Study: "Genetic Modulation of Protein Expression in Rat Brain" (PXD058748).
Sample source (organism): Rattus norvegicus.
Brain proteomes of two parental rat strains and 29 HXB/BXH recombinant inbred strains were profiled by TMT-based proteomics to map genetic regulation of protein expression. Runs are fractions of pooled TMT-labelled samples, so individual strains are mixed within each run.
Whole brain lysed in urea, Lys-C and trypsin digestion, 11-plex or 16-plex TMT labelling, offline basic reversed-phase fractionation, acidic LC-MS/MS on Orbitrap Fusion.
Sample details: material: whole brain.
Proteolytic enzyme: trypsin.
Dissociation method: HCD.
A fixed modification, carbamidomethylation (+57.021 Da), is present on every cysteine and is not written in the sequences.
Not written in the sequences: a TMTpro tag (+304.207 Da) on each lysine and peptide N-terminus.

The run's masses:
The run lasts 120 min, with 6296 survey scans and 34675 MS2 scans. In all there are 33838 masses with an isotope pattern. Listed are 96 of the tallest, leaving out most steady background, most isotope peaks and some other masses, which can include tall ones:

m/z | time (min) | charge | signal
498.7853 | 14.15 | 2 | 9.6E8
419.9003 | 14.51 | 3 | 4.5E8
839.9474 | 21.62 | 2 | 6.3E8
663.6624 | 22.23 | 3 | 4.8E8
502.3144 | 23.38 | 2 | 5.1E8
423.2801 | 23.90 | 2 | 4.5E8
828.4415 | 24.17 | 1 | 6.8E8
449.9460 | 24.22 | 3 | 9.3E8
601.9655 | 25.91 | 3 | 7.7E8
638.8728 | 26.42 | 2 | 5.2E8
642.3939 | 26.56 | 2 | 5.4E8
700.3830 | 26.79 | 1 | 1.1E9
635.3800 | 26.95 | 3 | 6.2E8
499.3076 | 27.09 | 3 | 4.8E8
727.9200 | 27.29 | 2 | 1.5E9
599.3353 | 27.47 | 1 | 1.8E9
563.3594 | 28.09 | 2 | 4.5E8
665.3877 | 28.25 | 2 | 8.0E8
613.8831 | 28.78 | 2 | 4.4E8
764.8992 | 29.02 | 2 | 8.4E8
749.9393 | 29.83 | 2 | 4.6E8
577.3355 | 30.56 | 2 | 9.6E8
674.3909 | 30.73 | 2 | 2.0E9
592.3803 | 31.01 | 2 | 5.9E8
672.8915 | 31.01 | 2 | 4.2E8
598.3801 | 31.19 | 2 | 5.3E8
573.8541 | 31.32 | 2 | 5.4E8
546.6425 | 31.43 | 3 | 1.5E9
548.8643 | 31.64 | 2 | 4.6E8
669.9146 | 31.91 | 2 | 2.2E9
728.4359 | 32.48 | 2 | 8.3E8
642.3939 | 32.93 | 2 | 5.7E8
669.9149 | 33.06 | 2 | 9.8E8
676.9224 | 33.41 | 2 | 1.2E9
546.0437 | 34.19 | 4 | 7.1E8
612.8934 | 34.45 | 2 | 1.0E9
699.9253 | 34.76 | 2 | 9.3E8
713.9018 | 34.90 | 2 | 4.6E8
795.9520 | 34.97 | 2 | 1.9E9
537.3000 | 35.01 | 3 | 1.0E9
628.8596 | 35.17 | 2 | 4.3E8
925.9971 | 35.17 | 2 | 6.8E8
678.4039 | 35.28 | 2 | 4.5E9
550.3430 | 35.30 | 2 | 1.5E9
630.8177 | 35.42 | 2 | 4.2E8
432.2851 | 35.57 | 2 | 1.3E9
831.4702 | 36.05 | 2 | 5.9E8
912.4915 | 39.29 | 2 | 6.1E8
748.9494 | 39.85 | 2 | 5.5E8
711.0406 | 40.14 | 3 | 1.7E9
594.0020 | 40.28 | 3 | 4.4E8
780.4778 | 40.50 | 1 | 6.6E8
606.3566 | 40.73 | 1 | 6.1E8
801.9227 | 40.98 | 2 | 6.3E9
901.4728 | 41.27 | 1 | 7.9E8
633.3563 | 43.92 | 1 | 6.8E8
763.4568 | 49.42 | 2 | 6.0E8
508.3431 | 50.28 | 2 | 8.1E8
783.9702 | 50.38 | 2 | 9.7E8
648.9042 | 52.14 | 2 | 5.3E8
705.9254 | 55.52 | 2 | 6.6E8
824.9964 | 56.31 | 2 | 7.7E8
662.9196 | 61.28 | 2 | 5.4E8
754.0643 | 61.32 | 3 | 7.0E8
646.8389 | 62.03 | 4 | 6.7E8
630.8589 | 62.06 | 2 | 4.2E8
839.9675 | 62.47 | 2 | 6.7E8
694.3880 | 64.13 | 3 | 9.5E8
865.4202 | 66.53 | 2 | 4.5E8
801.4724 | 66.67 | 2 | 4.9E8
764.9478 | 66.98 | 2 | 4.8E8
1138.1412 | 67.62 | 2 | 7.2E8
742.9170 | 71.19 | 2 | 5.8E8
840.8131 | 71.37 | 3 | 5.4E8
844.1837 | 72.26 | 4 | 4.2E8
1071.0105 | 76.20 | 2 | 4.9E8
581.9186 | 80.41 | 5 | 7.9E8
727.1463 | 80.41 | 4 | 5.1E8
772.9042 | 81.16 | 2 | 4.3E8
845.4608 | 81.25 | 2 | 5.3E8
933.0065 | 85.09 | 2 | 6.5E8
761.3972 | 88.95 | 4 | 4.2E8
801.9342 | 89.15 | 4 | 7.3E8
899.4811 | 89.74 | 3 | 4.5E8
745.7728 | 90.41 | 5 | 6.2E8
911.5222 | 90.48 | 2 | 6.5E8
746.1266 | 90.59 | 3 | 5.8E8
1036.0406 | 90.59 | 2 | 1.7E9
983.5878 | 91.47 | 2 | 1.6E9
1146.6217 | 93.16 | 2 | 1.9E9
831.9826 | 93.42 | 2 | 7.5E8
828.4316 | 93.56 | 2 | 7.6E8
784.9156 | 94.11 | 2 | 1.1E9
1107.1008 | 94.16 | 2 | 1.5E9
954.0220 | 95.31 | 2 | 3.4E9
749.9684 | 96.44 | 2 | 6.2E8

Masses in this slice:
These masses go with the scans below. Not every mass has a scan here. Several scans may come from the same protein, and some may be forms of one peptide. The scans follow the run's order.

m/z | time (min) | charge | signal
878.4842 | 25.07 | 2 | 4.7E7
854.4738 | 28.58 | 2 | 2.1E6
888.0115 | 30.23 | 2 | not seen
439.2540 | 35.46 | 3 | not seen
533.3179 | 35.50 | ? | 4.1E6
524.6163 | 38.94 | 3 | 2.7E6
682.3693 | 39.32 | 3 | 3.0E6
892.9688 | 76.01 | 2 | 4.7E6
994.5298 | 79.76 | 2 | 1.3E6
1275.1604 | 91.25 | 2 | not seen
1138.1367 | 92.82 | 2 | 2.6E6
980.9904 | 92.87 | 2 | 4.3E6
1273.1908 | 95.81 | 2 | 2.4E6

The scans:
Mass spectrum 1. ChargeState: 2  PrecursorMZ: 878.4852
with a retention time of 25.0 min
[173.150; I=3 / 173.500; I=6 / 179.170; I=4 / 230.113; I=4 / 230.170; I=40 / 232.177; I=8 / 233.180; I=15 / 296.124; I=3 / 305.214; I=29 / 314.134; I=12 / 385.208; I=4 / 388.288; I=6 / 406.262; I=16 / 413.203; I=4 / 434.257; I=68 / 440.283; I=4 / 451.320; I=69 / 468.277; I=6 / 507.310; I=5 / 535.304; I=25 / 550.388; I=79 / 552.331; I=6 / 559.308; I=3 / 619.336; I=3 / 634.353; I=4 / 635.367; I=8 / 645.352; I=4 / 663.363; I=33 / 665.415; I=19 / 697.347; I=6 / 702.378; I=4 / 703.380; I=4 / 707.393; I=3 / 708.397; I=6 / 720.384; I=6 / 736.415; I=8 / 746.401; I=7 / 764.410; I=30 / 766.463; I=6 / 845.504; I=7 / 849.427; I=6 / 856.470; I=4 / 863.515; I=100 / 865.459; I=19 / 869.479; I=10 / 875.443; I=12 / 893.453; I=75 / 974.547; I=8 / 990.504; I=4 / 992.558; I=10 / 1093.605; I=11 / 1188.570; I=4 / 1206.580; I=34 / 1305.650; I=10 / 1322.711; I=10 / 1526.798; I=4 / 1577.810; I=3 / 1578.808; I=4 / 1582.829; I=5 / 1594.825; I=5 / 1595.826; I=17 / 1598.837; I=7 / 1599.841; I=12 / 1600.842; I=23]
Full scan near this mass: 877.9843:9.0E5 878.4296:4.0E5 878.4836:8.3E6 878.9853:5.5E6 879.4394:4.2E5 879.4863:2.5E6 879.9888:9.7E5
Candidate: ETQTEPTDVK
Estimated confidence: 0.99
Not ruled out: nothing close
From: Breast carcinoma-amplified sequence 1 homolog (Bcas1, Q3ZB98)
Identified fragments:
[173.150; I=3 = unknown / 173.500; I=6 = unknown / 179.170; I=4 = unknown / 230.113; I=4 = int(TQ) / 230.170; I=40 = unknown / 232.177; I=8 = unknown / 233.180; I=15 = unknown / 296.124; I=3 = int(PTD-H2O) / 305.214; I=29 = cleaved tag / 314.134; I=12 = int(PTD) / 385.208; I=4 = unknown / 388.288; I=6 = unknown / 406.262; I=16 = a1 / 413.203; I=4 = int(PTDV) / 434.257; I=68 = b1 / 440.283; I=4 = unknown / 451.320; I=69 = y1 / 468.277; I=6 = unknown / 507.310; I=5 = a2 / 535.304; I=25 = b2 / 550.388; I=79 = y2 / 552.331; I=6 = unknown / 559.308; I=3 = unknown / 619.336; I=3 = unknown / 634.353; I=4 = unknown / 635.367; I=8 = a3 / 645.352; I=4 = b3-H2O / 663.363; I=33 = b3 / 665.415; I=19 = y3 / 697.347; I=6 = unknown / 702.378; I=4 = unknown / 703.380; I=4 = unknown / 707.393; I=3 = unknown / 708.397; I=6 = unknown / 720.384; I=6 = unknown / 736.415; I=8 = a4 / 746.401; I=7 = b4-H2O / 764.410; I=30 = b4 / 766.463; I=6 = y4 / 845.504; I=7 = y5-H2O / 849.427; I=6 = unknown / 856.470; I=4 = unknown / 863.515; I=100 = y5 / 865.459; I=19 = a5 / 869.479; I=10 = p-H2O++ / 875.443; I=12 = b5-H2O / 893.453; I=75 = b5 / 974.547; I=8 = y6-H2O / 990.504; I=4 = b6 / 992.558; I=10 = y6 / 1093.605; I=11 = y7 / 1188.570; I=4 = b8-H2O / 1206.580; I=34 = b8 / 1305.650; I=10 = b9 / 1322.711; I=10 = y9 / 1526.798; I=4 = unknown / 1577.810; I=3 = unknown / 1578.808; I=4 = unknown / 1582.829; I=5 = unknown / 1594.825; I=5 = unknown / 1595.826; I=17 = unknown / 1598.837; I=7 = unknown / 1599.841; I=12 = unknown / 1600.842; I=23 = unknown]

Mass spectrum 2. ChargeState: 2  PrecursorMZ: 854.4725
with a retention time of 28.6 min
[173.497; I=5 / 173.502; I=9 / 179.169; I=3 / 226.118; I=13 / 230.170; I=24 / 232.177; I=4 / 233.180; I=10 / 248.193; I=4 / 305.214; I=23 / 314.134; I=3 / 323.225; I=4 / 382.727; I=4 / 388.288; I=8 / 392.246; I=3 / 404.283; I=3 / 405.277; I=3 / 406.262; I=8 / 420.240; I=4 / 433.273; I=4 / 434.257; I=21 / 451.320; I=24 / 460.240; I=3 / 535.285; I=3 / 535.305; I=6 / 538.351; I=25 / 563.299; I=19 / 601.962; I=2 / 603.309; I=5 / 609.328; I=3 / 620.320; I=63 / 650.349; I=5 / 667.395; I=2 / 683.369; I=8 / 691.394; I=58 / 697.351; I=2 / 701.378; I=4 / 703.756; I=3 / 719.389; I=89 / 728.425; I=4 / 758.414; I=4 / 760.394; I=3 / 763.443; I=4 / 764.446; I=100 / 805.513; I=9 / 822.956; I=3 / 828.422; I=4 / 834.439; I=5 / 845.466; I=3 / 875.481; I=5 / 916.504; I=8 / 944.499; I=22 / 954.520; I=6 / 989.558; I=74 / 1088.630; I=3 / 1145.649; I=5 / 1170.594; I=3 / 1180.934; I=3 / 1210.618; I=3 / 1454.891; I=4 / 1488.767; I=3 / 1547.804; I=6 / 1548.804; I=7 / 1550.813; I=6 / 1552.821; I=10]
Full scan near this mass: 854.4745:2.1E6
Candidate: EEGVPQPESK
Estimated confidence: 0.99
Not ruled out: nothing close
From: AT-rich interaction domain 1B (Arid1b, A0ABK0M6J6)
Identified fragments:
[173.497; I=5 = unknown / 173.502; I=9 = unknown / 179.169; I=3 = unknown / 226.118; I=13 = int(PQ) / 230.170; I=24 = unknown / 232.177; I=4 = unknown / 233.180; I=10 = unknown / 248.193; I=4 = unknown / 305.214; I=23 = cleaved tag / 314.134; I=3 = int(PES) / 323.225; I=4 = unknown / 382.727; I=4 = unknown / 388.288; I=8 = unknown / 392.246; I=3 = unknown / 404.283; I=3 = unknown / 405.277; I=3 = unknown / 406.262; I=8 = a1 / 420.240; I=4 = unknown / 433.273; I=4 = unknown / 434.257; I=21 = b1 / 451.320; I=24 = y1 / 460.240; I=3 = unknown / 535.285; I=3 = unknown / 535.305; I=6 = a2 / 538.351; I=25 = y2 / 563.299; I=19 = b2 / 601.962; I=2 = unknown / 603.309; I=5 = unknown / 609.328; I=3 = unknown / 620.320; I=63 = b3 / 650.349; I=5 = unknown / 667.395; I=2 = y3 / 683.369; I=8 = unknown / 691.394; I=58 = a4 / 697.351; I=2 = unknown / 701.378; I=4 = b4-H2O / 703.756; I=3 = unknown / 719.389; I=89 = b4 / 728.425; I=4 = unknown / 758.414; I=4 = unknown / 760.394; I=3 = unknown / 763.443; I=4 = unknown / 764.446; I=100 = y4 / 805.513; I=9 = unknown / 822.956; I=3 = unknown / 828.422; I=4 = unknown / 834.439; I=5 = unknown / 845.466; I=3 = p-H2O++ / 875.481; I=5 = y5-NH3 / 916.504; I=8 = a6 / 944.499; I=22 = b6 / 954.520; I=6 = unknown / 989.558; I=74 = y6 / 1088.630; I=3 = y7 / 1145.649; I=5 = y8 / 1170.594; I=3 = b8 / 1180.934; I=3 = unknown / 1210.618; I=3 = unknown / 1454.891; I=4 = unknown / 1488.767; I=3 = unknown / 1547.804; I=6 = unknown / 1548.804; I=7 = unknown / 1550.813; I=6 = unknown / 1552.821; I=10 = unknown]

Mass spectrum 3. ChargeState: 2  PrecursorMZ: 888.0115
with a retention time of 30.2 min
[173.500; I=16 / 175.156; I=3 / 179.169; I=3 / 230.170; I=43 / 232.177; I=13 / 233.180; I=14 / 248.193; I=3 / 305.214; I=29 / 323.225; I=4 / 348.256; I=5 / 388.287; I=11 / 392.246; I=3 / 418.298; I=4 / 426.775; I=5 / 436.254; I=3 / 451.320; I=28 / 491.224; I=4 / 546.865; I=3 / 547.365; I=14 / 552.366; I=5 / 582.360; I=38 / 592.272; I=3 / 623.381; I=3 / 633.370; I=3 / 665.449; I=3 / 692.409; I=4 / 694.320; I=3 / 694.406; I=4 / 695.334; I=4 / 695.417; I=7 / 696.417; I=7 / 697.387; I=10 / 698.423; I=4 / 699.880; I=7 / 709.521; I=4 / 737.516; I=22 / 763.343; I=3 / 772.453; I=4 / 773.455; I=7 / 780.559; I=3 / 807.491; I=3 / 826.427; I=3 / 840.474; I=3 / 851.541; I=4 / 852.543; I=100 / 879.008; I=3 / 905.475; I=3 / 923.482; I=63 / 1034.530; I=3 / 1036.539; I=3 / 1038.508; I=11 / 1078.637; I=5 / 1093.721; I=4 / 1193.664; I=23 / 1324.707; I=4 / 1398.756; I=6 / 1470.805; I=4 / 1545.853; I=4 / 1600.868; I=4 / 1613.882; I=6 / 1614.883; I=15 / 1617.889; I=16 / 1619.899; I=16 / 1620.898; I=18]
Candidate: KDPEDMK
Estimated confidence: 0.99
Not ruled out: nothing close
From: a variant or close relative of Breast carcinoma-amplified sequence 1 homolog (Bcas1, Q3ZB98)
Identified fragments:
[173.500; I=16 = unknown / 175.156; I=3 = unknown / 179.169; I=3 = unknown / 230.170; I=43 = unknown / 232.177; I=13 = unknown / 233.180; I=14 = unknown / 248.193; I=3 = unknown / 305.214; I=29 = cleaved tag / 323.225; I=4 = unknown / 348.256; I=5 = unknown / 388.287; I=11 = unknown / 392.246; I=3 = unknown / 418.298; I=4 = unknown / 426.775; I=5 = unknown / 436.254; I=3 = unknown / 451.320; I=28 = y1 / 491.224; I=4 = unknown / 546.865; I=3 = unknown / 547.365; I=14 = unknown / 552.366; I=5 = unknown / 582.360; I=38 = y2 / 592.272; I=3 = unknown / 623.381; I=3 = unknown / 633.370; I=3 = unknown / 665.449; I=3 = unknown / 692.409; I=4 = unknown / 694.320; I=3 = unknown / 694.406; I=4 = unknown / 695.334; I=4 = unknown / 695.417; I=7 = unknown / 696.417; I=7 = unknown / 697.387; I=10 = y3 / 698.423; I=4 = unknown / 699.880; I=7 = unknown / 709.521; I=4 = a1 / 737.516; I=22 = b1 / 763.343; I=3 = unknown / 772.453; I=4 = unknown / 773.455; I=7 = unknown / 780.559; I=3 = unknown / 807.491; I=3 = unknown / 826.427; I=3 = y4 / 840.474; I=3 = unknown / 851.541; I=4 = unknown / 852.543; I=100 = b2 / 879.008; I=3 = p-H2O++ / 905.475; I=3 = y5-H2O / 923.482; I=63 = y5 / 1034.530; I=3 = unknown / 1036.539; I=3 = unknown / 1038.508; I=11 = y6 / 1078.637; I=5 = b4 / 1093.721; I=4 = unknown / 1193.664; I=23 = b5 / 1324.707; I=4 = b6 / 1398.756; I=6 = unknown / 1470.805; I=4 = unknown / 1545.853; I=4 = unknown / 1600.868; I=4 = unknown / 1613.882; I=6 = unknown / 1614.883; I=15 = unknown / 1617.889; I=16 = unknown / 1619.899; I=16 = unknown / 1620.898; I=18 = unknown]

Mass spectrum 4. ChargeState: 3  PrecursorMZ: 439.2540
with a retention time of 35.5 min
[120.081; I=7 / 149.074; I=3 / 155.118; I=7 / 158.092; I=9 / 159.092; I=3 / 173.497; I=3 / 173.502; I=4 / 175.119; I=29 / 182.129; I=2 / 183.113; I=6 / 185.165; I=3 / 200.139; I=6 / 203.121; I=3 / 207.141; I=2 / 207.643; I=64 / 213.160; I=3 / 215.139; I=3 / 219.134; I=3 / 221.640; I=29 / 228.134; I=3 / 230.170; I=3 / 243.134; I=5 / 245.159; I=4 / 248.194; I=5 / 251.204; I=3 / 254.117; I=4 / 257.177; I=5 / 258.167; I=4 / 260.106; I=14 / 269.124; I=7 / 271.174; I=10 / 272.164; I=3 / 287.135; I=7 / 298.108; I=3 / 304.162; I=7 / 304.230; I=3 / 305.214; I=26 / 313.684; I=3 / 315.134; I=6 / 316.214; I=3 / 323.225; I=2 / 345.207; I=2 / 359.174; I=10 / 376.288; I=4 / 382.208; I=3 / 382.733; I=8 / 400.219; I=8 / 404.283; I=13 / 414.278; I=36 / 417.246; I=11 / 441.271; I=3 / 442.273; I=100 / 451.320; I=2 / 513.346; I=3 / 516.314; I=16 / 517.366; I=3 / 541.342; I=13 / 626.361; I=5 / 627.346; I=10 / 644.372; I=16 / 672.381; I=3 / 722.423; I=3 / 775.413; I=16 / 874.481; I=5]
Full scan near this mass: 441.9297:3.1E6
Candidate: HVMQVLER
Estimated confidence: 0.99
Not ruled out: nothing close
From: Required for meiotic nuclear division 1 homolog (Rmnd1, E9PU34)
Identified fragments:
[120.081; I=7 = unknown / 149.074; I=3 = unknown / 155.118; I=7 = unknown / 158.092; I=9 = y1-NH3 / 159.092; I=3 = unknown / 173.497; I=3 = unknown / 173.502; I=4 = unknown / 175.119; I=29 = y1 / 182.129; I=2 = unknown / 183.113; I=6 = unknown / 185.165; I=3 = int(VL-CO) / 200.139; I=6 = int(QV-CO) / 203.121; I=3 = unknown / 207.141; I=2 = unknown / 207.643; I=64 = unknown / 213.160; I=3 = int(VL) / 215.139; I=3 = int(LE-CO) / 219.134; I=3 = unknown / 221.640; I=29 = b1++ / 228.134; I=3 = int(QV) / 230.170; I=3 = unknown / 243.134; I=5 = int(LE) / 245.159; I=4 = unknown / 248.194; I=5 = unknown / 251.204; I=3 = unknown / 254.117; I=4 = unknown / 257.177; I=5 = unknown / 258.167; I=4 = unknown / 260.106; I=14 = int(MQ) / 269.124; I=7 = unknown / 271.174; I=10 = b2++ / 272.164; I=3 = unknown / 287.135; I=7 = y2-NH3 / 298.108; I=3 = unknown / 304.162; I=7 = y2 / 304.230; I=3 = unknown / 305.214; I=26 = cleaved tag / 313.684; I=3 = y5-H2O++ / 315.134; I=6 = unknown / 316.214; I=3 = unknown / 323.225; I=2 = unknown / 345.207; I=2 = unknown / 359.174; I=10 = int(VMQ) / 376.288; I=4 = unknown / 382.208; I=3 = unknown / 382.733; I=8 = unknown / 400.219; I=8 = y3-NH3 / 404.283; I=13 = unknown / 414.278; I=36 = a1 / 417.246; I=11 = y3 / 441.271; I=3 = unknown / 442.273; I=100 = b1 / 451.320; I=2 = unknown / 513.346; I=3 = a2 / 516.314; I=16 = y4 / 517.366; I=3 = unknown / 541.342; I=13 = b2 / 626.361; I=5 = y5-H2O / 627.346; I=10 = y5-NH3 / 644.372; I=16 = y5 / 672.381; I=3 = b3 / 722.423; I=3 = unknown / 775.413; I=16 = y6 / 874.481; I=5 = y7]

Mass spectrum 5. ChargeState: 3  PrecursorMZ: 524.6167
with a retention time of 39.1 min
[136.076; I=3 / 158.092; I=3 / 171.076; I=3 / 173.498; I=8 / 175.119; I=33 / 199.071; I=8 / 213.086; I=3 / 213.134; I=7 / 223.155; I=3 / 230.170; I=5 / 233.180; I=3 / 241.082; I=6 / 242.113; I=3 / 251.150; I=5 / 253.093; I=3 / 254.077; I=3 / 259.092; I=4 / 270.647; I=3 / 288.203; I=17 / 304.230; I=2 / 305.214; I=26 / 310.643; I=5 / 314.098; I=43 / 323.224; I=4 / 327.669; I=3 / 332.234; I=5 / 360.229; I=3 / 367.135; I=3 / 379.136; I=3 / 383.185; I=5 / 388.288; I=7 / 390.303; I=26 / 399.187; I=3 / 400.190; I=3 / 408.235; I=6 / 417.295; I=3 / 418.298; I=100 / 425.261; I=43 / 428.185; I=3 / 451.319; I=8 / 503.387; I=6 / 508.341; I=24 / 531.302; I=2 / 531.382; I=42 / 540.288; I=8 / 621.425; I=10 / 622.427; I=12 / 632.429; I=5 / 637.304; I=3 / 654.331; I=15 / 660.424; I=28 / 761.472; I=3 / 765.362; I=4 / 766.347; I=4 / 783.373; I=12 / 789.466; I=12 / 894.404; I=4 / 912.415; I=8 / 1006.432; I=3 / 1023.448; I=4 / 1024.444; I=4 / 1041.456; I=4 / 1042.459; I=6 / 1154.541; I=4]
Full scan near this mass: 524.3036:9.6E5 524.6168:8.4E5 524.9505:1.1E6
Candidate: LLEEENDHLR
Estimated confidence: 0.99
Not ruled out: nothing close
From: Huntingtin-associated protein 1 (Hap1, P54256)
Identified fragments:
[136.076; I=3 = unknown / 158.092; I=3 = y1-NH3 / 171.076; I=3 = unknown / 173.498; I=8 = unknown / 175.119; I=33 = y1 / 199.071; I=8 = unknown / 213.086; I=3 = unknown / 213.134; I=7 = y3++ / 223.155; I=3 = int(HL-CO) / 230.170; I=5 = unknown / 233.180; I=3 = unknown / 241.082; I=6 = int(EE-H2O) / 242.113; I=3 = unknown / 251.150; I=5 = int(HL) / 253.093; I=3 = int(DH) / 254.077; I=3 = unknown / 259.092; I=4 = int(EE) / 270.647; I=3 = y4++ / 288.203; I=17 = y2 / 304.230; I=2 = unknown / 305.214; I=26 = cleaved tag / 310.643; I=5 = unknown / 314.098; I=43 = unknown / 323.224; I=4 = unknown / 327.669; I=3 = y5++ / 332.234; I=5 = unknown / 360.229; I=3 = unknown / 367.135; I=3 = int(NDH) / 379.136; I=3 = unknown / 383.185; I=5 = y6-H2O++ / 388.288; I=7 = unknown / 390.303; I=26 = a1 / 399.187; I=3 = unknown / 400.190; I=3 = unknown / 408.235; I=6 = y3-NH3 / 417.295; I=3 = unknown / 418.298; I=100 = b1 / 425.261; I=43 = y3 / 428.185; I=3 = unknown / 451.319; I=8 = unknown / 503.387; I=6 = a2 / 508.341; I=24 = unknown / 531.302; I=2 = unknown / 531.382; I=42 = b2 / 540.288; I=8 = y4 / 621.425; I=10 = unknown / 622.427; I=12 = unknown / 632.429; I=5 = a3 / 637.304; I=3 = y5-NH3 / 654.331; I=15 = y5 / 660.424; I=28 = b3 / 761.472; I=3 = a4 / 765.362; I=4 = y6-H2O / 766.347; I=4 = y6-NH3 / 783.373; I=12 = y6 / 789.466; I=12 = b4 / 894.404; I=4 = y7-H2O / 912.415; I=8 = y7 / 1006.432; I=3 = unknown / 1023.448; I=4 = y8-H2O / 1024.444; I=4 = y8-H2O M+1 / 1041.456; I=4 = y8 / 1042.459; I=6 = unknown / 1154.541; I=4 = y9]

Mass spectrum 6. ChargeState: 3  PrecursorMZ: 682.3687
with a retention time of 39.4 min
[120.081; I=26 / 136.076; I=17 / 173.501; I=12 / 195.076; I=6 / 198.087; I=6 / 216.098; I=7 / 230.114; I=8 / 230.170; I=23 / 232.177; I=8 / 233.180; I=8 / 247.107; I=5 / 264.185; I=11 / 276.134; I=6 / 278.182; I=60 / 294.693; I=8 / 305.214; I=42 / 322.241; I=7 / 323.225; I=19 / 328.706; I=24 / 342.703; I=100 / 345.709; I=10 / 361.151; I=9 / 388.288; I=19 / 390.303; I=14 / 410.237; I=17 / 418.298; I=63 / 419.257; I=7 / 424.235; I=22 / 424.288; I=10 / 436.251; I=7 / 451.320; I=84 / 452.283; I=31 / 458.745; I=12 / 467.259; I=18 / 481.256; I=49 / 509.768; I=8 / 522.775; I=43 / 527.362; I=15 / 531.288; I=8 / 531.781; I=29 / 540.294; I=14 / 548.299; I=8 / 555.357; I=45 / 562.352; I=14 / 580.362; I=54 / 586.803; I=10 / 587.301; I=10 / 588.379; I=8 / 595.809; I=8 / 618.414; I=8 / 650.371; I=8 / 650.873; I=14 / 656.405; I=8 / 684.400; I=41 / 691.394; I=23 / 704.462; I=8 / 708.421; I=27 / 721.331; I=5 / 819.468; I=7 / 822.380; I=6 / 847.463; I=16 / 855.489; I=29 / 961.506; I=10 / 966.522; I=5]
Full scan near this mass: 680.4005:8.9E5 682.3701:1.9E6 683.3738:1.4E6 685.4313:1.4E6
Candidate: LHEYNTQFQEK
Estimated confidence: 0.99
Not ruled out: nothing close
From: Phosphatidylinositol 3-kinase regulatory subunit alpha (Pik3r1, Q63787)
Identified fragments:
[120.081; I=26 = Imm-F / 136.076; I=17 = Imm-Y / 173.501; I=12 = unknown / 195.076; I=6 = unknown / 198.087; I=6 = int(NT-H2O) / 216.098; I=7 = int(NT) / 230.114; I=8 = int(TQ) / 230.170; I=23 = unknown / 232.177; I=8 = unknown / 233.180; I=8 = unknown / 247.107; I=5 = unknown / 264.185; I=11 = unknown / 276.134; I=6 = int(QF) / 278.182; I=60 = b2++ / 294.693; I=8 = unknown / 305.214; I=42 = cleaved tag / 322.241; I=7 = unknown / 323.225; I=19 = unknown / 328.706; I=24 = unknown / 342.703; I=100 = b3++ / 345.709; I=10 = y3-H2O++ / 361.151; I=9 = unknown / 388.288; I=19 = unknown / 390.303; I=14 = a1 / 410.237; I=17 = unknown / 418.298; I=63 = b1 / 419.257; I=7 = unknown / 424.235; I=22 = b4++ / 424.288; I=10 = unknown / 436.251; I=7 = unknown / 451.320; I=84 = y1 / 452.283; I=31 = unknown / 458.745; I=12 = unknown / 467.259; I=18 = unknown / 481.256; I=49 = b5++ / 509.768; I=8 = unknown / 522.775; I=43 = b6-H2O++ / 527.362; I=15 = a2 / 531.288; I=8 = unknown / 531.781; I=29 = b6++ / 540.294; I=14 = unknown / 548.299; I=8 = unknown / 555.357; I=45 = b2 / 562.352; I=14 = y2-H2O / 580.362; I=54 = y2 / 586.803; I=10 = b7-H2O++ / 587.301; I=10 = b7-NH3++ / 588.379; I=8 = unknown / 595.809; I=8 = b7++ / 618.414; I=8 = unknown / 650.371; I=8 = unknown / 650.873; I=14 = unknown / 656.405; I=8 = a3 / 684.400; I=41 = b3 / 691.394; I=23 = y3-NH3 / 704.462; I=8 = unknown / 708.421; I=27 = y3 / 721.331; I=5 = unknown / 819.468; I=7 = a4 / 822.380; I=6 = unknown / 847.463; I=16 = b4 / 855.489; I=29 = y4 / 961.506; I=10 = b5 / 966.522; I=5 = y5-NH3]

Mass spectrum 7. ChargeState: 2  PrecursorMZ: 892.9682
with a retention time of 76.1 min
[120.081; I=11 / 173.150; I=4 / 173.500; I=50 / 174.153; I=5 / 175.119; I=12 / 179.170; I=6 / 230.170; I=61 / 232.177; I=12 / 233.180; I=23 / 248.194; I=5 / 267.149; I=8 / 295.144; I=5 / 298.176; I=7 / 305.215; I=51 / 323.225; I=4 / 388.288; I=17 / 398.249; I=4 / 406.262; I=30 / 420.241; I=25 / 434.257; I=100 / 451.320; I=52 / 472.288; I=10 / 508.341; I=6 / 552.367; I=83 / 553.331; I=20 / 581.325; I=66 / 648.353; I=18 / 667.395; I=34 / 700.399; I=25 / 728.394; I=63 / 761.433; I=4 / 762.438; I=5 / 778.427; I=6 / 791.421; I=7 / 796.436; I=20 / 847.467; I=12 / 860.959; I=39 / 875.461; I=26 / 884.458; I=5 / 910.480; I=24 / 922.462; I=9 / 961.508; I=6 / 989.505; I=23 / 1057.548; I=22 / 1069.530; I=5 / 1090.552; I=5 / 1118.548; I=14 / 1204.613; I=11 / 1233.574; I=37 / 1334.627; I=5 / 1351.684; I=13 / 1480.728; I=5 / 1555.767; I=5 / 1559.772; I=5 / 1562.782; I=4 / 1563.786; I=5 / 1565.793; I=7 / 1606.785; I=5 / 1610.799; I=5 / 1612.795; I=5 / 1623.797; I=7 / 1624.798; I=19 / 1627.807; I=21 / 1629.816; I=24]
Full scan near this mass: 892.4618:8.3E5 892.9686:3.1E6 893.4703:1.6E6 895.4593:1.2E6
Candidate: EFFFNEDTK
Estimated confidence: 0.99
Not ruled out: nothing close
From: A-type voltage-gated potassium channel KCND3 (Kcnd3, Q62897)
Identified fragments:
[120.081; I=11 = Imm-F / 173.150; I=4 = unknown / 173.500; I=50 = unknown / 174.153; I=5 = unknown / 175.119; I=12 = unknown / 179.170; I=6 = unknown / 230.170; I=61 = unknown / 232.177; I=12 = unknown / 233.180; I=23 = unknown / 248.194; I=5 = unknown / 267.149; I=8 = int(FF-CO) / 295.144; I=5 = int(FF) / 298.176; I=7 = unknown / 305.215; I=51 = cleaved tag / 323.225; I=4 = unknown / 388.288; I=17 = unknown / 398.249; I=4 = unknown / 406.262; I=30 = a1 / 420.241; I=25 = unknown / 434.257; I=100 = b1 / 451.320; I=52 = y1 / 472.288; I=10 = unknown / 508.341; I=6 = unknown / 552.367; I=83 = y2 / 553.331; I=20 = a2 / 581.325; I=66 = b2 / 648.353; I=18 = unknown / 667.395; I=34 = y3 / 700.399; I=25 = a3 / 728.394; I=63 = b3 / 761.433; I=4 = unknown / 762.438; I=5 = unknown / 778.427; I=6 = y4-H2O / 791.421; I=7 = unknown / 796.436; I=20 = y4 / 847.467; I=12 = a4 / 860.959; I=39 = unknown / 875.461; I=26 = b4 / 884.458; I=5 = p-NH3++ / 910.480; I=24 = y5 / 922.462; I=9 = unknown / 961.508; I=6 = a5 / 989.505; I=23 = b5 / 1057.548; I=22 = y6 / 1069.530; I=5 = unknown / 1090.552; I=5 = a6 / 1118.548; I=14 = b6 / 1204.613; I=11 = y7 / 1233.574; I=37 = b7 / 1334.627; I=5 = b8 / 1351.684; I=13 = y8 / 1480.728; I=5 = unknown / 1555.767; I=5 = unknown / 1559.772; I=5 = unknown / 1562.782; I=4 = unknown / 1563.786; I=5 = unknown / 1565.793; I=7 = unknown / 1606.785; I=5 = unknown / 1610.799; I=5 = unknown / 1612.795; I=5 = unknown / 1623.797; I=7 = unknown / 1624.798; I=19 = unknown / 1627.807; I=21 = unknown / 1629.816; I=24 = unknown]

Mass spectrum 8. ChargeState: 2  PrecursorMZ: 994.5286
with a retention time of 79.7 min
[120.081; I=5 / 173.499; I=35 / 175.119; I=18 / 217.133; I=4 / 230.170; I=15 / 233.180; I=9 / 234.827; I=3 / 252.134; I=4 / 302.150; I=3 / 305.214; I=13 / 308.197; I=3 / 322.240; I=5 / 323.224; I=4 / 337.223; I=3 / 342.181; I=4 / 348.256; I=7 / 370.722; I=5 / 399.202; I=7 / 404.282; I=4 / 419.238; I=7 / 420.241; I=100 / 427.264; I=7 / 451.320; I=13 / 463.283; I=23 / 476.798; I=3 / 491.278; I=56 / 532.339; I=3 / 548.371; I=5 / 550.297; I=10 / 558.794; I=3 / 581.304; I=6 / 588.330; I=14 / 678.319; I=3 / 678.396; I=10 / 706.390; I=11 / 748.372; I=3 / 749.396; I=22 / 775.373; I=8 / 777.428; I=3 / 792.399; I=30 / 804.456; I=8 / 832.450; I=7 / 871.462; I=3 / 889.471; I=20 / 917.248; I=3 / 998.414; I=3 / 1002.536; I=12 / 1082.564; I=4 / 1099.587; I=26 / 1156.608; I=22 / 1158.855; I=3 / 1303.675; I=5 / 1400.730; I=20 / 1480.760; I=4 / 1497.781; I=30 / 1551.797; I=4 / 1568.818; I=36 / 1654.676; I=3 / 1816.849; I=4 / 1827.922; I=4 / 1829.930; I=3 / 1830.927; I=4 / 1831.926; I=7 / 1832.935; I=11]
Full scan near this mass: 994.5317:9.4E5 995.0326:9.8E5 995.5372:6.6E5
Candidate: DAPPFGPPIPNGTTFR
Estimated confidence: 0.99
Not ruled out: nothing close
From: Signal-induced proliferation-associated 1 like 3 (Sipa1l3, F1LYG2)
Identified fragments:
[120.081; I=5 = Imm-F / 173.499; I=35 = unknown / 175.119; I=18 = y1 / 217.133; I=4 = unknown / 230.170; I=15 = unknown / 233.180; I=9 = unknown / 234.827; I=3 = unknown / 252.134; I=4 = int(GPP) / 302.150; I=3 = int(PFG) / 305.214; I=13 = cleaved tag / 308.197; I=3 = int(PPI) / 322.240; I=5 = unknown / 323.224; I=4 = unknown / 337.223; I=3 = unknown / 342.181; I=4 = int(PPF) / 348.256; I=7 = unknown / 370.722; I=5 = unknown / 399.202; I=7 = int(PPFG) / 404.282; I=4 = unknown / 419.238; I=7 = unknown / 420.241; I=100 = b1 / 427.264; I=7 = unknown / 451.320; I=13 = unknown / 463.283; I=23 = a2 / 476.798; I=3 = unknown / 491.278; I=56 = b2 / 532.339; I=3 = unknown / 548.371; I=5 = unknown / 550.297; I=10 = y10++ / 558.794; I=3 = unknown / 581.304; I=6 = y5 / 588.330; I=14 = b3 / 678.319; I=3 = y6-NH3 / 678.396; I=10 = unknown / 706.390; I=11 = unknown / 748.372; I=3 = unknown / 749.396; I=22 = y14++ / 775.373; I=8 = y7-NH3 / 777.428; I=3 = unknown / 792.399; I=30 = y7 / 804.456; I=8 = a5 / 832.450; I=7 = b5 / 871.462; I=3 = b6-H2O / 889.471; I=20 = b6 / 917.248; I=3 = unknown / 998.414; I=3 = unknown / 1002.536; I=12 = y9 / 1082.564; I=4 = y10-NH3 / 1099.587; I=26 = y10 / 1156.608; I=22 = y11 / 1158.855; I=3 = unknown / 1303.675; I=5 = y12 / 1400.730; I=20 = y13 / 1480.760; I=4 = y14-NH3 / 1497.781; I=30 = y14 / 1551.797; I=4 = y15-NH3 / 1568.818; I=36 = y15 / 1654.676; I=3 = unknown / 1816.849; I=4 = unknown / 1827.922; I=4 = unknown / 1829.930; I=3 = unknown / 1830.927; I=4 = unknown / 1831.926; I=7 = unknown / 1832.935; I=11 = unknown]

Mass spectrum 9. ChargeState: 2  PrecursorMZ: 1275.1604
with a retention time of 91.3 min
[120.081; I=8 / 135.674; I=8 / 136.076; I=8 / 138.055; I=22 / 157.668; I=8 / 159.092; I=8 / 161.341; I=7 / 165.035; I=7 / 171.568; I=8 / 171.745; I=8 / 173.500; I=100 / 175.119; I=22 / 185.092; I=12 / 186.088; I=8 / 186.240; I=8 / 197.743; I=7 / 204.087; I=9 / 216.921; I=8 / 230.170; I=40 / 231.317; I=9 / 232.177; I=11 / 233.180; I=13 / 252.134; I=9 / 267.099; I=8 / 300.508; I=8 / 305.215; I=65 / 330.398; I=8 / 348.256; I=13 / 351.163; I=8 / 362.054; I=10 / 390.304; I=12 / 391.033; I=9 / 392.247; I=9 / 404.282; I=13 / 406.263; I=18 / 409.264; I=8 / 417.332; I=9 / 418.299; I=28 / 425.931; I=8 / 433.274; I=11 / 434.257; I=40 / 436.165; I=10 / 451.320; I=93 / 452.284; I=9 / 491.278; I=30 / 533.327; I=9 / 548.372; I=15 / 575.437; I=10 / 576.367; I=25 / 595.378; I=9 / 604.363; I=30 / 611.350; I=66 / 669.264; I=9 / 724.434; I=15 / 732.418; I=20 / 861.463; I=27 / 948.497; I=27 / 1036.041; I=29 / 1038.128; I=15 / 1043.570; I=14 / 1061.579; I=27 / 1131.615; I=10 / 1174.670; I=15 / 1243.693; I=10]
Candidate: EGIQESLISECFQICK
Estimated confidence: 0.99
Not ruled out: nothing close
From: Syntaxin binding protein 5L (Stxbp5l, A0ABK0LEH5)
Identified fragments:
[120.081; I=8 = Imm-F / 135.674; I=8 = unknown / 136.076; I=8 = unknown / 138.055; I=22 = unknown / 157.668; I=8 = unknown / 159.092; I=8 = unknown / 161.341; I=7 = unknown / 165.035; I=7 = unknown / 171.568; I=8 = unknown / 171.745; I=8 = unknown / 173.500; I=100 = unknown / 175.119; I=22 = unknown / 185.092; I=12 = unknown / 186.088; I=8 = unknown / 186.240; I=8 = unknown / 197.743; I=7 = unknown / 204.087; I=9 = unknown / 216.921; I=8 = unknown / 230.170; I=40 = unknown / 231.317; I=9 = unknown / 232.177; I=11 = unknown / 233.180; I=13 = unknown / 252.134; I=9 = unknown / 267.099; I=8 = unknown / 300.508; I=8 = unknown / 305.215; I=65 = cleaved tag / 330.398; I=8 = unknown / 348.256; I=13 = unknown / 351.163; I=8 = unknown / 362.054; I=10 = unknown / 390.304; I=12 = unknown / 391.033; I=9 = unknown / 392.247; I=9 = unknown / 404.282; I=13 = unknown / 406.263; I=18 = a1 / 409.264; I=8 = unknown / 417.332; I=9 = unknown / 418.299; I=28 = unknown / 425.931; I=8 = unknown / 433.274; I=11 = unknown / 434.257; I=40 = b1 / 436.165; I=10 = int(CFQ) / 451.320; I=93 = y1 / 452.284; I=9 = unknown / 491.278; I=30 = b2 / 533.327; I=9 = unknown / 548.372; I=15 = unknown / 575.437; I=10 = unknown / 576.367; I=25 = a3 / 595.378; I=9 = unknown / 604.363; I=30 = b3 / 611.350; I=66 = y2 / 669.264; I=9 = unknown / 724.434; I=15 = y3 / 732.418; I=20 = b4 / 861.463; I=27 = b5 / 948.497; I=27 = b6 / 1036.041; I=29 = unknown / 1038.128; I=15 = unknown / 1043.570; I=14 = b7-H2O / 1061.579; I=27 = b7 / 1131.615; I=10 = unknown / 1174.670; I=15 = b8 / 1243.693; I=10 = b9-H2O]

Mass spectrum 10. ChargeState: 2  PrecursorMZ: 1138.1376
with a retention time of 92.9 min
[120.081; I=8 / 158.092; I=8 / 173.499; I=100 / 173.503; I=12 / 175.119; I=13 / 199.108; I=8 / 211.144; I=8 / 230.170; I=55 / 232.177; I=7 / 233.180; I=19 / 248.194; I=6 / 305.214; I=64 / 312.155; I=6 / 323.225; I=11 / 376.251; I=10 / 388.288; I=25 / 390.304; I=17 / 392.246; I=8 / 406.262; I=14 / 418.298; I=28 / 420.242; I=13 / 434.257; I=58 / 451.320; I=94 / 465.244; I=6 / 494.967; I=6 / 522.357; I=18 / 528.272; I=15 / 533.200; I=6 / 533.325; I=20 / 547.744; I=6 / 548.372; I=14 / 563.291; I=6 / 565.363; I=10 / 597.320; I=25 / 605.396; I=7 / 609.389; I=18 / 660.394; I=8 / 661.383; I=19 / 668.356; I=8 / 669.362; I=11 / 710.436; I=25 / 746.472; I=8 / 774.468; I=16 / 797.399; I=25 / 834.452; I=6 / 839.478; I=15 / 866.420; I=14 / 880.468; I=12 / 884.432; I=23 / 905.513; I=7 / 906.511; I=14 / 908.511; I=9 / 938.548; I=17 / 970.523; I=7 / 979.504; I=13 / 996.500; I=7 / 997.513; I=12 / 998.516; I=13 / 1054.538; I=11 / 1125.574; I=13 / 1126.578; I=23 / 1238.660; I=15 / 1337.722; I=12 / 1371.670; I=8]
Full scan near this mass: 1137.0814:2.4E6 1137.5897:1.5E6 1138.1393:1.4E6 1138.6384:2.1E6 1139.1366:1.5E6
Candidate: EYAESIGALVVETSAK
Estimated confidence: 0.99
Not ruled out: nothing close
From: Ras-related protein Rab-31 (Rab31, Q6GQP4)
Identified fragments:
[120.081; I=8 = unknown / 158.092; I=8 = unknown / 173.499; I=100 = unknown / 173.503; I=12 = unknown / 175.119; I=13 = unknown / 199.108; I=8 = unknown / 211.144; I=8 = unknown / 230.170; I=55 = unknown / 232.177; I=7 = unknown / 233.180; I=19 = unknown / 248.194; I=6 = unknown / 305.214; I=64 = cleaved tag / 312.155; I=6 = unknown / 323.225; I=11 = unknown / 376.251; I=10 = unknown / 388.288; I=25 = unknown / 390.304; I=17 = unknown / 392.246; I=8 = unknown / 406.262; I=14 = a1 / 418.298; I=28 = unknown / 420.242; I=13 = unknown / 434.257; I=58 = b1 / 451.320; I=94 = y1 / 465.244; I=6 = unknown / 494.967; I=6 = unknown / 522.357; I=18 = y2 / 528.272; I=15 = unknown / 533.200; I=6 = unknown / 533.325; I=20 = unknown / 547.744; I=6 = unknown / 548.372; I=14 = unknown / 563.291; I=6 = unknown / 565.363; I=10 = unknown / 597.320; I=25 = b2 / 605.396; I=7 = unknown / 609.389; I=18 = y3 / 660.394; I=8 = unknown / 661.383; I=19 = unknown / 668.356; I=8 = b3 / 669.362; I=11 = unknown / 710.436; I=25 = y4 / 746.472; I=8 = unknown / 774.468; I=16 = unknown / 797.399; I=25 = b4 / 834.452; I=6 = unknown / 839.478; I=15 = y5 / 866.420; I=14 = b5-H2O / 880.468; I=12 = unknown / 884.432; I=23 = b5 / 905.513; I=7 = unknown / 906.511; I=14 = unknown / 908.511; I=9 = unknown / 938.548; I=17 = y6 / 970.523; I=7 = unknown / 979.504; I=13 = b6-H2O / 996.500; I=7 = unknown / 997.513; I=12 = b6 / 998.516; I=13 = b6 M+1 / 1054.538; I=11 = b7 / 1125.574; I=13 = b8 / 1126.578; I=23 = unknown / 1238.660; I=15 = b9 / 1337.722; I=12 = b10 / 1371.670; I=8 = unknown]

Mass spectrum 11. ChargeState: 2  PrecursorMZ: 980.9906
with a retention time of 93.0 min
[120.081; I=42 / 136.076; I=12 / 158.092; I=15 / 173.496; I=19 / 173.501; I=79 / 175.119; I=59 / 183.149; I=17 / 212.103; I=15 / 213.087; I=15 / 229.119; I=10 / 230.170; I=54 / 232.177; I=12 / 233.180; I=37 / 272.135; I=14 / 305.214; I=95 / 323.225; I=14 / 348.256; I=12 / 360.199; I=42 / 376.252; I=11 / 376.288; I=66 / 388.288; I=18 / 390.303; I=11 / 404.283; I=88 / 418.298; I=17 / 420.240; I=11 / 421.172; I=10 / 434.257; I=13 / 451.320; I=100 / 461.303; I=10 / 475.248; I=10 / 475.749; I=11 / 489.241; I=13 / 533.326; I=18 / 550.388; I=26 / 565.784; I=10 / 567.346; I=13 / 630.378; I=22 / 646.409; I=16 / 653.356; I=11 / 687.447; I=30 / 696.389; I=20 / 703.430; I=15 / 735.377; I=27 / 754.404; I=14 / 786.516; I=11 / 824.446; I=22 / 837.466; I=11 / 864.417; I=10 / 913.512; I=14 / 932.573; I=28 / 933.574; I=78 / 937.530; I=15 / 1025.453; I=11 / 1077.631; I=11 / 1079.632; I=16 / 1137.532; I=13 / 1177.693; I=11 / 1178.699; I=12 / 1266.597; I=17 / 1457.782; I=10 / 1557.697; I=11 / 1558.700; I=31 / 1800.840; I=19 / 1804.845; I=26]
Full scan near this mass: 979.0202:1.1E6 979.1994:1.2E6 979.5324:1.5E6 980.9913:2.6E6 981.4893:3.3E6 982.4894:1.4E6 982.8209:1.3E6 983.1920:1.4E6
Candidate: VYEQLCEFVEANR
Estimated confidence: 0.99
Not ruled out: nothing close
From: Apical junction component 1 homolog (Ajm1, D3ZTF0)
Identified fragments:
[120.081; I=42 = Imm-F / 136.076; I=12 = Imm-Y / 158.092; I=15 = y1-NH3 / 173.496; I=19 = unknown / 173.501; I=79 = unknown / 175.119; I=59 = y1 / 183.149; I=17 = unknown / 212.103; I=15 = unknown / 213.087; I=15 = unknown / 229.119; I=10 = unknown / 230.170; I=54 = unknown / 232.177; I=12 = unknown / 233.180; I=37 = unknown / 272.135; I=14 = y2-NH3 / 305.214; I=95 = cleaved tag / 323.225; I=14 = unknown / 348.256; I=12 = unknown / 360.199; I=42 = y3 / 376.252; I=11 = unknown / 376.288; I=66 = a1 / 388.288; I=18 = unknown / 390.303; I=11 = unknown / 404.283; I=88 = b1 / 418.298; I=17 = unknown / 420.240; I=11 = unknown / 421.172; I=10 = int(YEQ) / 434.257; I=13 = unknown / 451.320; I=100 = unknown / 461.303; I=10 = unknown / 475.248; I=10 = unknown / 475.749; I=11 = unknown / 489.241; I=13 = y4 / 533.326; I=18 = unknown / 550.388; I=26 = unknown / 565.784; I=10 = unknown / 567.346; I=13 = b2 / 630.378; I=22 = unknown / 646.409; I=16 = unknown / 653.356; I=11 = unknown / 687.447; I=30 = unknown / 696.389; I=20 = b3 / 703.430; I=15 = unknown / 735.377; I=27 = y6 / 754.404; I=14 = unknown / 786.516; I=11 = unknown / 824.446; I=22 = b4 / 837.466; I=11 = unknown / 864.417; I=10 = y7 / 913.512; I=14 = unknown / 932.573; I=28 = unknown / 933.574; I=78 = unknown / 937.530; I=15 = b5 / 1025.453; I=11 = unknown / 1077.631; I=11 = unknown / 1079.632; I=16 = unknown / 1137.532; I=13 = y9 / 1177.693; I=11 = unknown / 1178.699; I=12 = unknown / 1266.597; I=17 = unknown / 1457.782; I=10 = unknown / 1557.697; I=11 = y12 / 1558.700; I=31 = unknown / 1800.840; I=19 = unknown / 1804.845; I=26 = unknown]

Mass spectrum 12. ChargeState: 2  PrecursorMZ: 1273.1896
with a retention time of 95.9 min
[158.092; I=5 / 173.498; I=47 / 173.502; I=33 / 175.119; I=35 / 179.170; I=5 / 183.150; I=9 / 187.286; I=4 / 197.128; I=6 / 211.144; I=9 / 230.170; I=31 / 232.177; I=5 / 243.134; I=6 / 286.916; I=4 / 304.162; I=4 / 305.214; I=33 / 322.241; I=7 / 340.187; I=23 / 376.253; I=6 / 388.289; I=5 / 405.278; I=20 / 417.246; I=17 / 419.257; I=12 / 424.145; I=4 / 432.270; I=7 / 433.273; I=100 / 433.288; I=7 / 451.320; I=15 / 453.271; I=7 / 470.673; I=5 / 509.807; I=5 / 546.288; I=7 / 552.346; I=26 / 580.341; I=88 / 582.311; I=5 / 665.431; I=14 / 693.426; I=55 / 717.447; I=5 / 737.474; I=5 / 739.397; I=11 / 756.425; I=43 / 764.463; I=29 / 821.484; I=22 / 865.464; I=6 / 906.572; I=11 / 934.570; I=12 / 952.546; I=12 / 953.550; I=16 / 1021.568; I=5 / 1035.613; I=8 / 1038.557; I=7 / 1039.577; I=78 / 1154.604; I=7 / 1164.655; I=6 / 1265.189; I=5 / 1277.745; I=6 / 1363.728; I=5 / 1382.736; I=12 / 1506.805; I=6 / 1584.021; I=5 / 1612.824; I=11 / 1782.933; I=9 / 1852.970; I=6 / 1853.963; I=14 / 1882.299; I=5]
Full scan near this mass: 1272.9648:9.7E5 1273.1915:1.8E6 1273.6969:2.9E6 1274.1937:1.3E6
Candidate: QFIAGLTELNDSPVPLELER
Estimated confidence: 0.99
Not ruled out: nothing close
From: Syntaxin binding protein 5L (Stxbp5l, A0ABK0LEH5)
Identified fragments:
[158.092; I=5 = y1-NH3 / 173.498; I=47 = unknown / 173.502; I=33 = unknown / 175.119; I=35 = y1 / 179.170; I=5 = unknown / 183.150; I=9 = int(PL-CO) / 187.286; I=4 = unknown / 197.128; I=6 = int(PV) / 211.144; I=9 = int(PL) / 230.170; I=31 = unknown / 232.177; I=5 = unknown / 243.134; I=6 = int(EL) / 286.916; I=4 = unknown / 304.162; I=4 = y2 / 305.214; I=33 = cleaved tag / 322.241; I=7 = unknown / 340.187; I=23 = int(PLE) / 376.253; I=6 = unknown / 388.289; I=5 = unknown / 405.278; I=20 = a1 / 417.246; I=17 = y3 / 419.257; I=12 = unknown / 424.145; I=4 = unknown / 432.270; I=7 = unknown / 433.273; I=100 = b1 / 433.288; I=7 = unknown / 451.320; I=15 = unknown / 453.271; I=7 = int(PLEL) / 470.673; I=5 = unknown / 509.807; I=5 = unknown / 546.288; I=7 = y4 / 552.346; I=26 = a2 / 580.341; I=88 = b2 / 582.311; I=5 = int(PLELE) / 665.431; I=14 = a3 / 693.426; I=55 = b3 / 717.447; I=5 = unknown / 737.474; I=5 = unknown / 739.397; I=11 = y6-NH3 / 756.425; I=43 = y6 / 764.463; I=29 = b4 / 821.484; I=22 = b5 / 865.464; I=6 = unknown / 906.572; I=11 = a6 / 934.570; I=12 = b6 / 952.546; I=12 = y8 / 953.550; I=16 = unknown / 1021.568; I=5 = y9-H2O / 1035.613; I=8 = b7 / 1038.557; I=7 = unknown / 1039.577; I=78 = y9 / 1154.604; I=7 = y10 / 1164.655; I=6 = b8 / 1265.189; I=5 = unknown / 1277.745; I=6 = b9 / 1363.728; I=5 = y12-H2O / 1382.736; I=12 = unknown / 1506.805; I=6 = b11 / 1584.021; I=5 = unknown / 1612.824; I=11 = unknown / 1782.933; I=9 = unknown / 1852.970; I=6 = y17 / 1853.963; I=14 = unknown / 1882.299; I=5 = unknown]

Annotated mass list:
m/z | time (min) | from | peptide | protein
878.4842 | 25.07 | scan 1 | ETQTEPTDVK | Bcas1
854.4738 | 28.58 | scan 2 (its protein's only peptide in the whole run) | EEGVPQPESK | Arid1b (rests on one peptide)
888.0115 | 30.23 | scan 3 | KDPEDMK | a variant or close relative of Bcas1
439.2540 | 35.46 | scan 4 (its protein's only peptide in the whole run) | HVMQVLER | Rmnd1 (rests on one peptide)
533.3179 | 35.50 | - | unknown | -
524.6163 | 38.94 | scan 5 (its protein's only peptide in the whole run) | LLEEENDHLR | Hap1 (rests on one peptide)
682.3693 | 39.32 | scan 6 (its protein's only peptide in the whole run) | LHEYNTQFQEK | Pik3r1 (rests on one peptide)
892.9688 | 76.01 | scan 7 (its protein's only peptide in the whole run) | EFFFNEDTK | Kcnd3 (rests on one peptide)
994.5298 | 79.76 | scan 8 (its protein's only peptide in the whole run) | DAPPFGPPIPNGTTFR | Sipa1l3 (rests on one peptide)
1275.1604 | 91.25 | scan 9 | EGIQESLISECFQICK | Stxbp5l
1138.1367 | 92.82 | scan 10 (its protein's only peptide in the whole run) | EYAESIGALVVETSAK | Rab31 (rests on one peptide)
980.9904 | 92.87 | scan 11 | VYEQLCEFVEANR | Ajm1
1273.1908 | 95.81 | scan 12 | QFIAGLTELNDSPVPLELER | Stxbp5l

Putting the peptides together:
- Scans 1 and 3: 2 peptides of Breast carcinoma-amplified sequence 1 homolog (Bcas1, Q3ZB98) or of its close relatives.
- Scans 9 and 12: 2 peptides of Syntaxin binding protein 5L (Stxbp5l, A0ABK0LEH5). These scans cover residues 47-62 and 699-718 of its 1161 residues.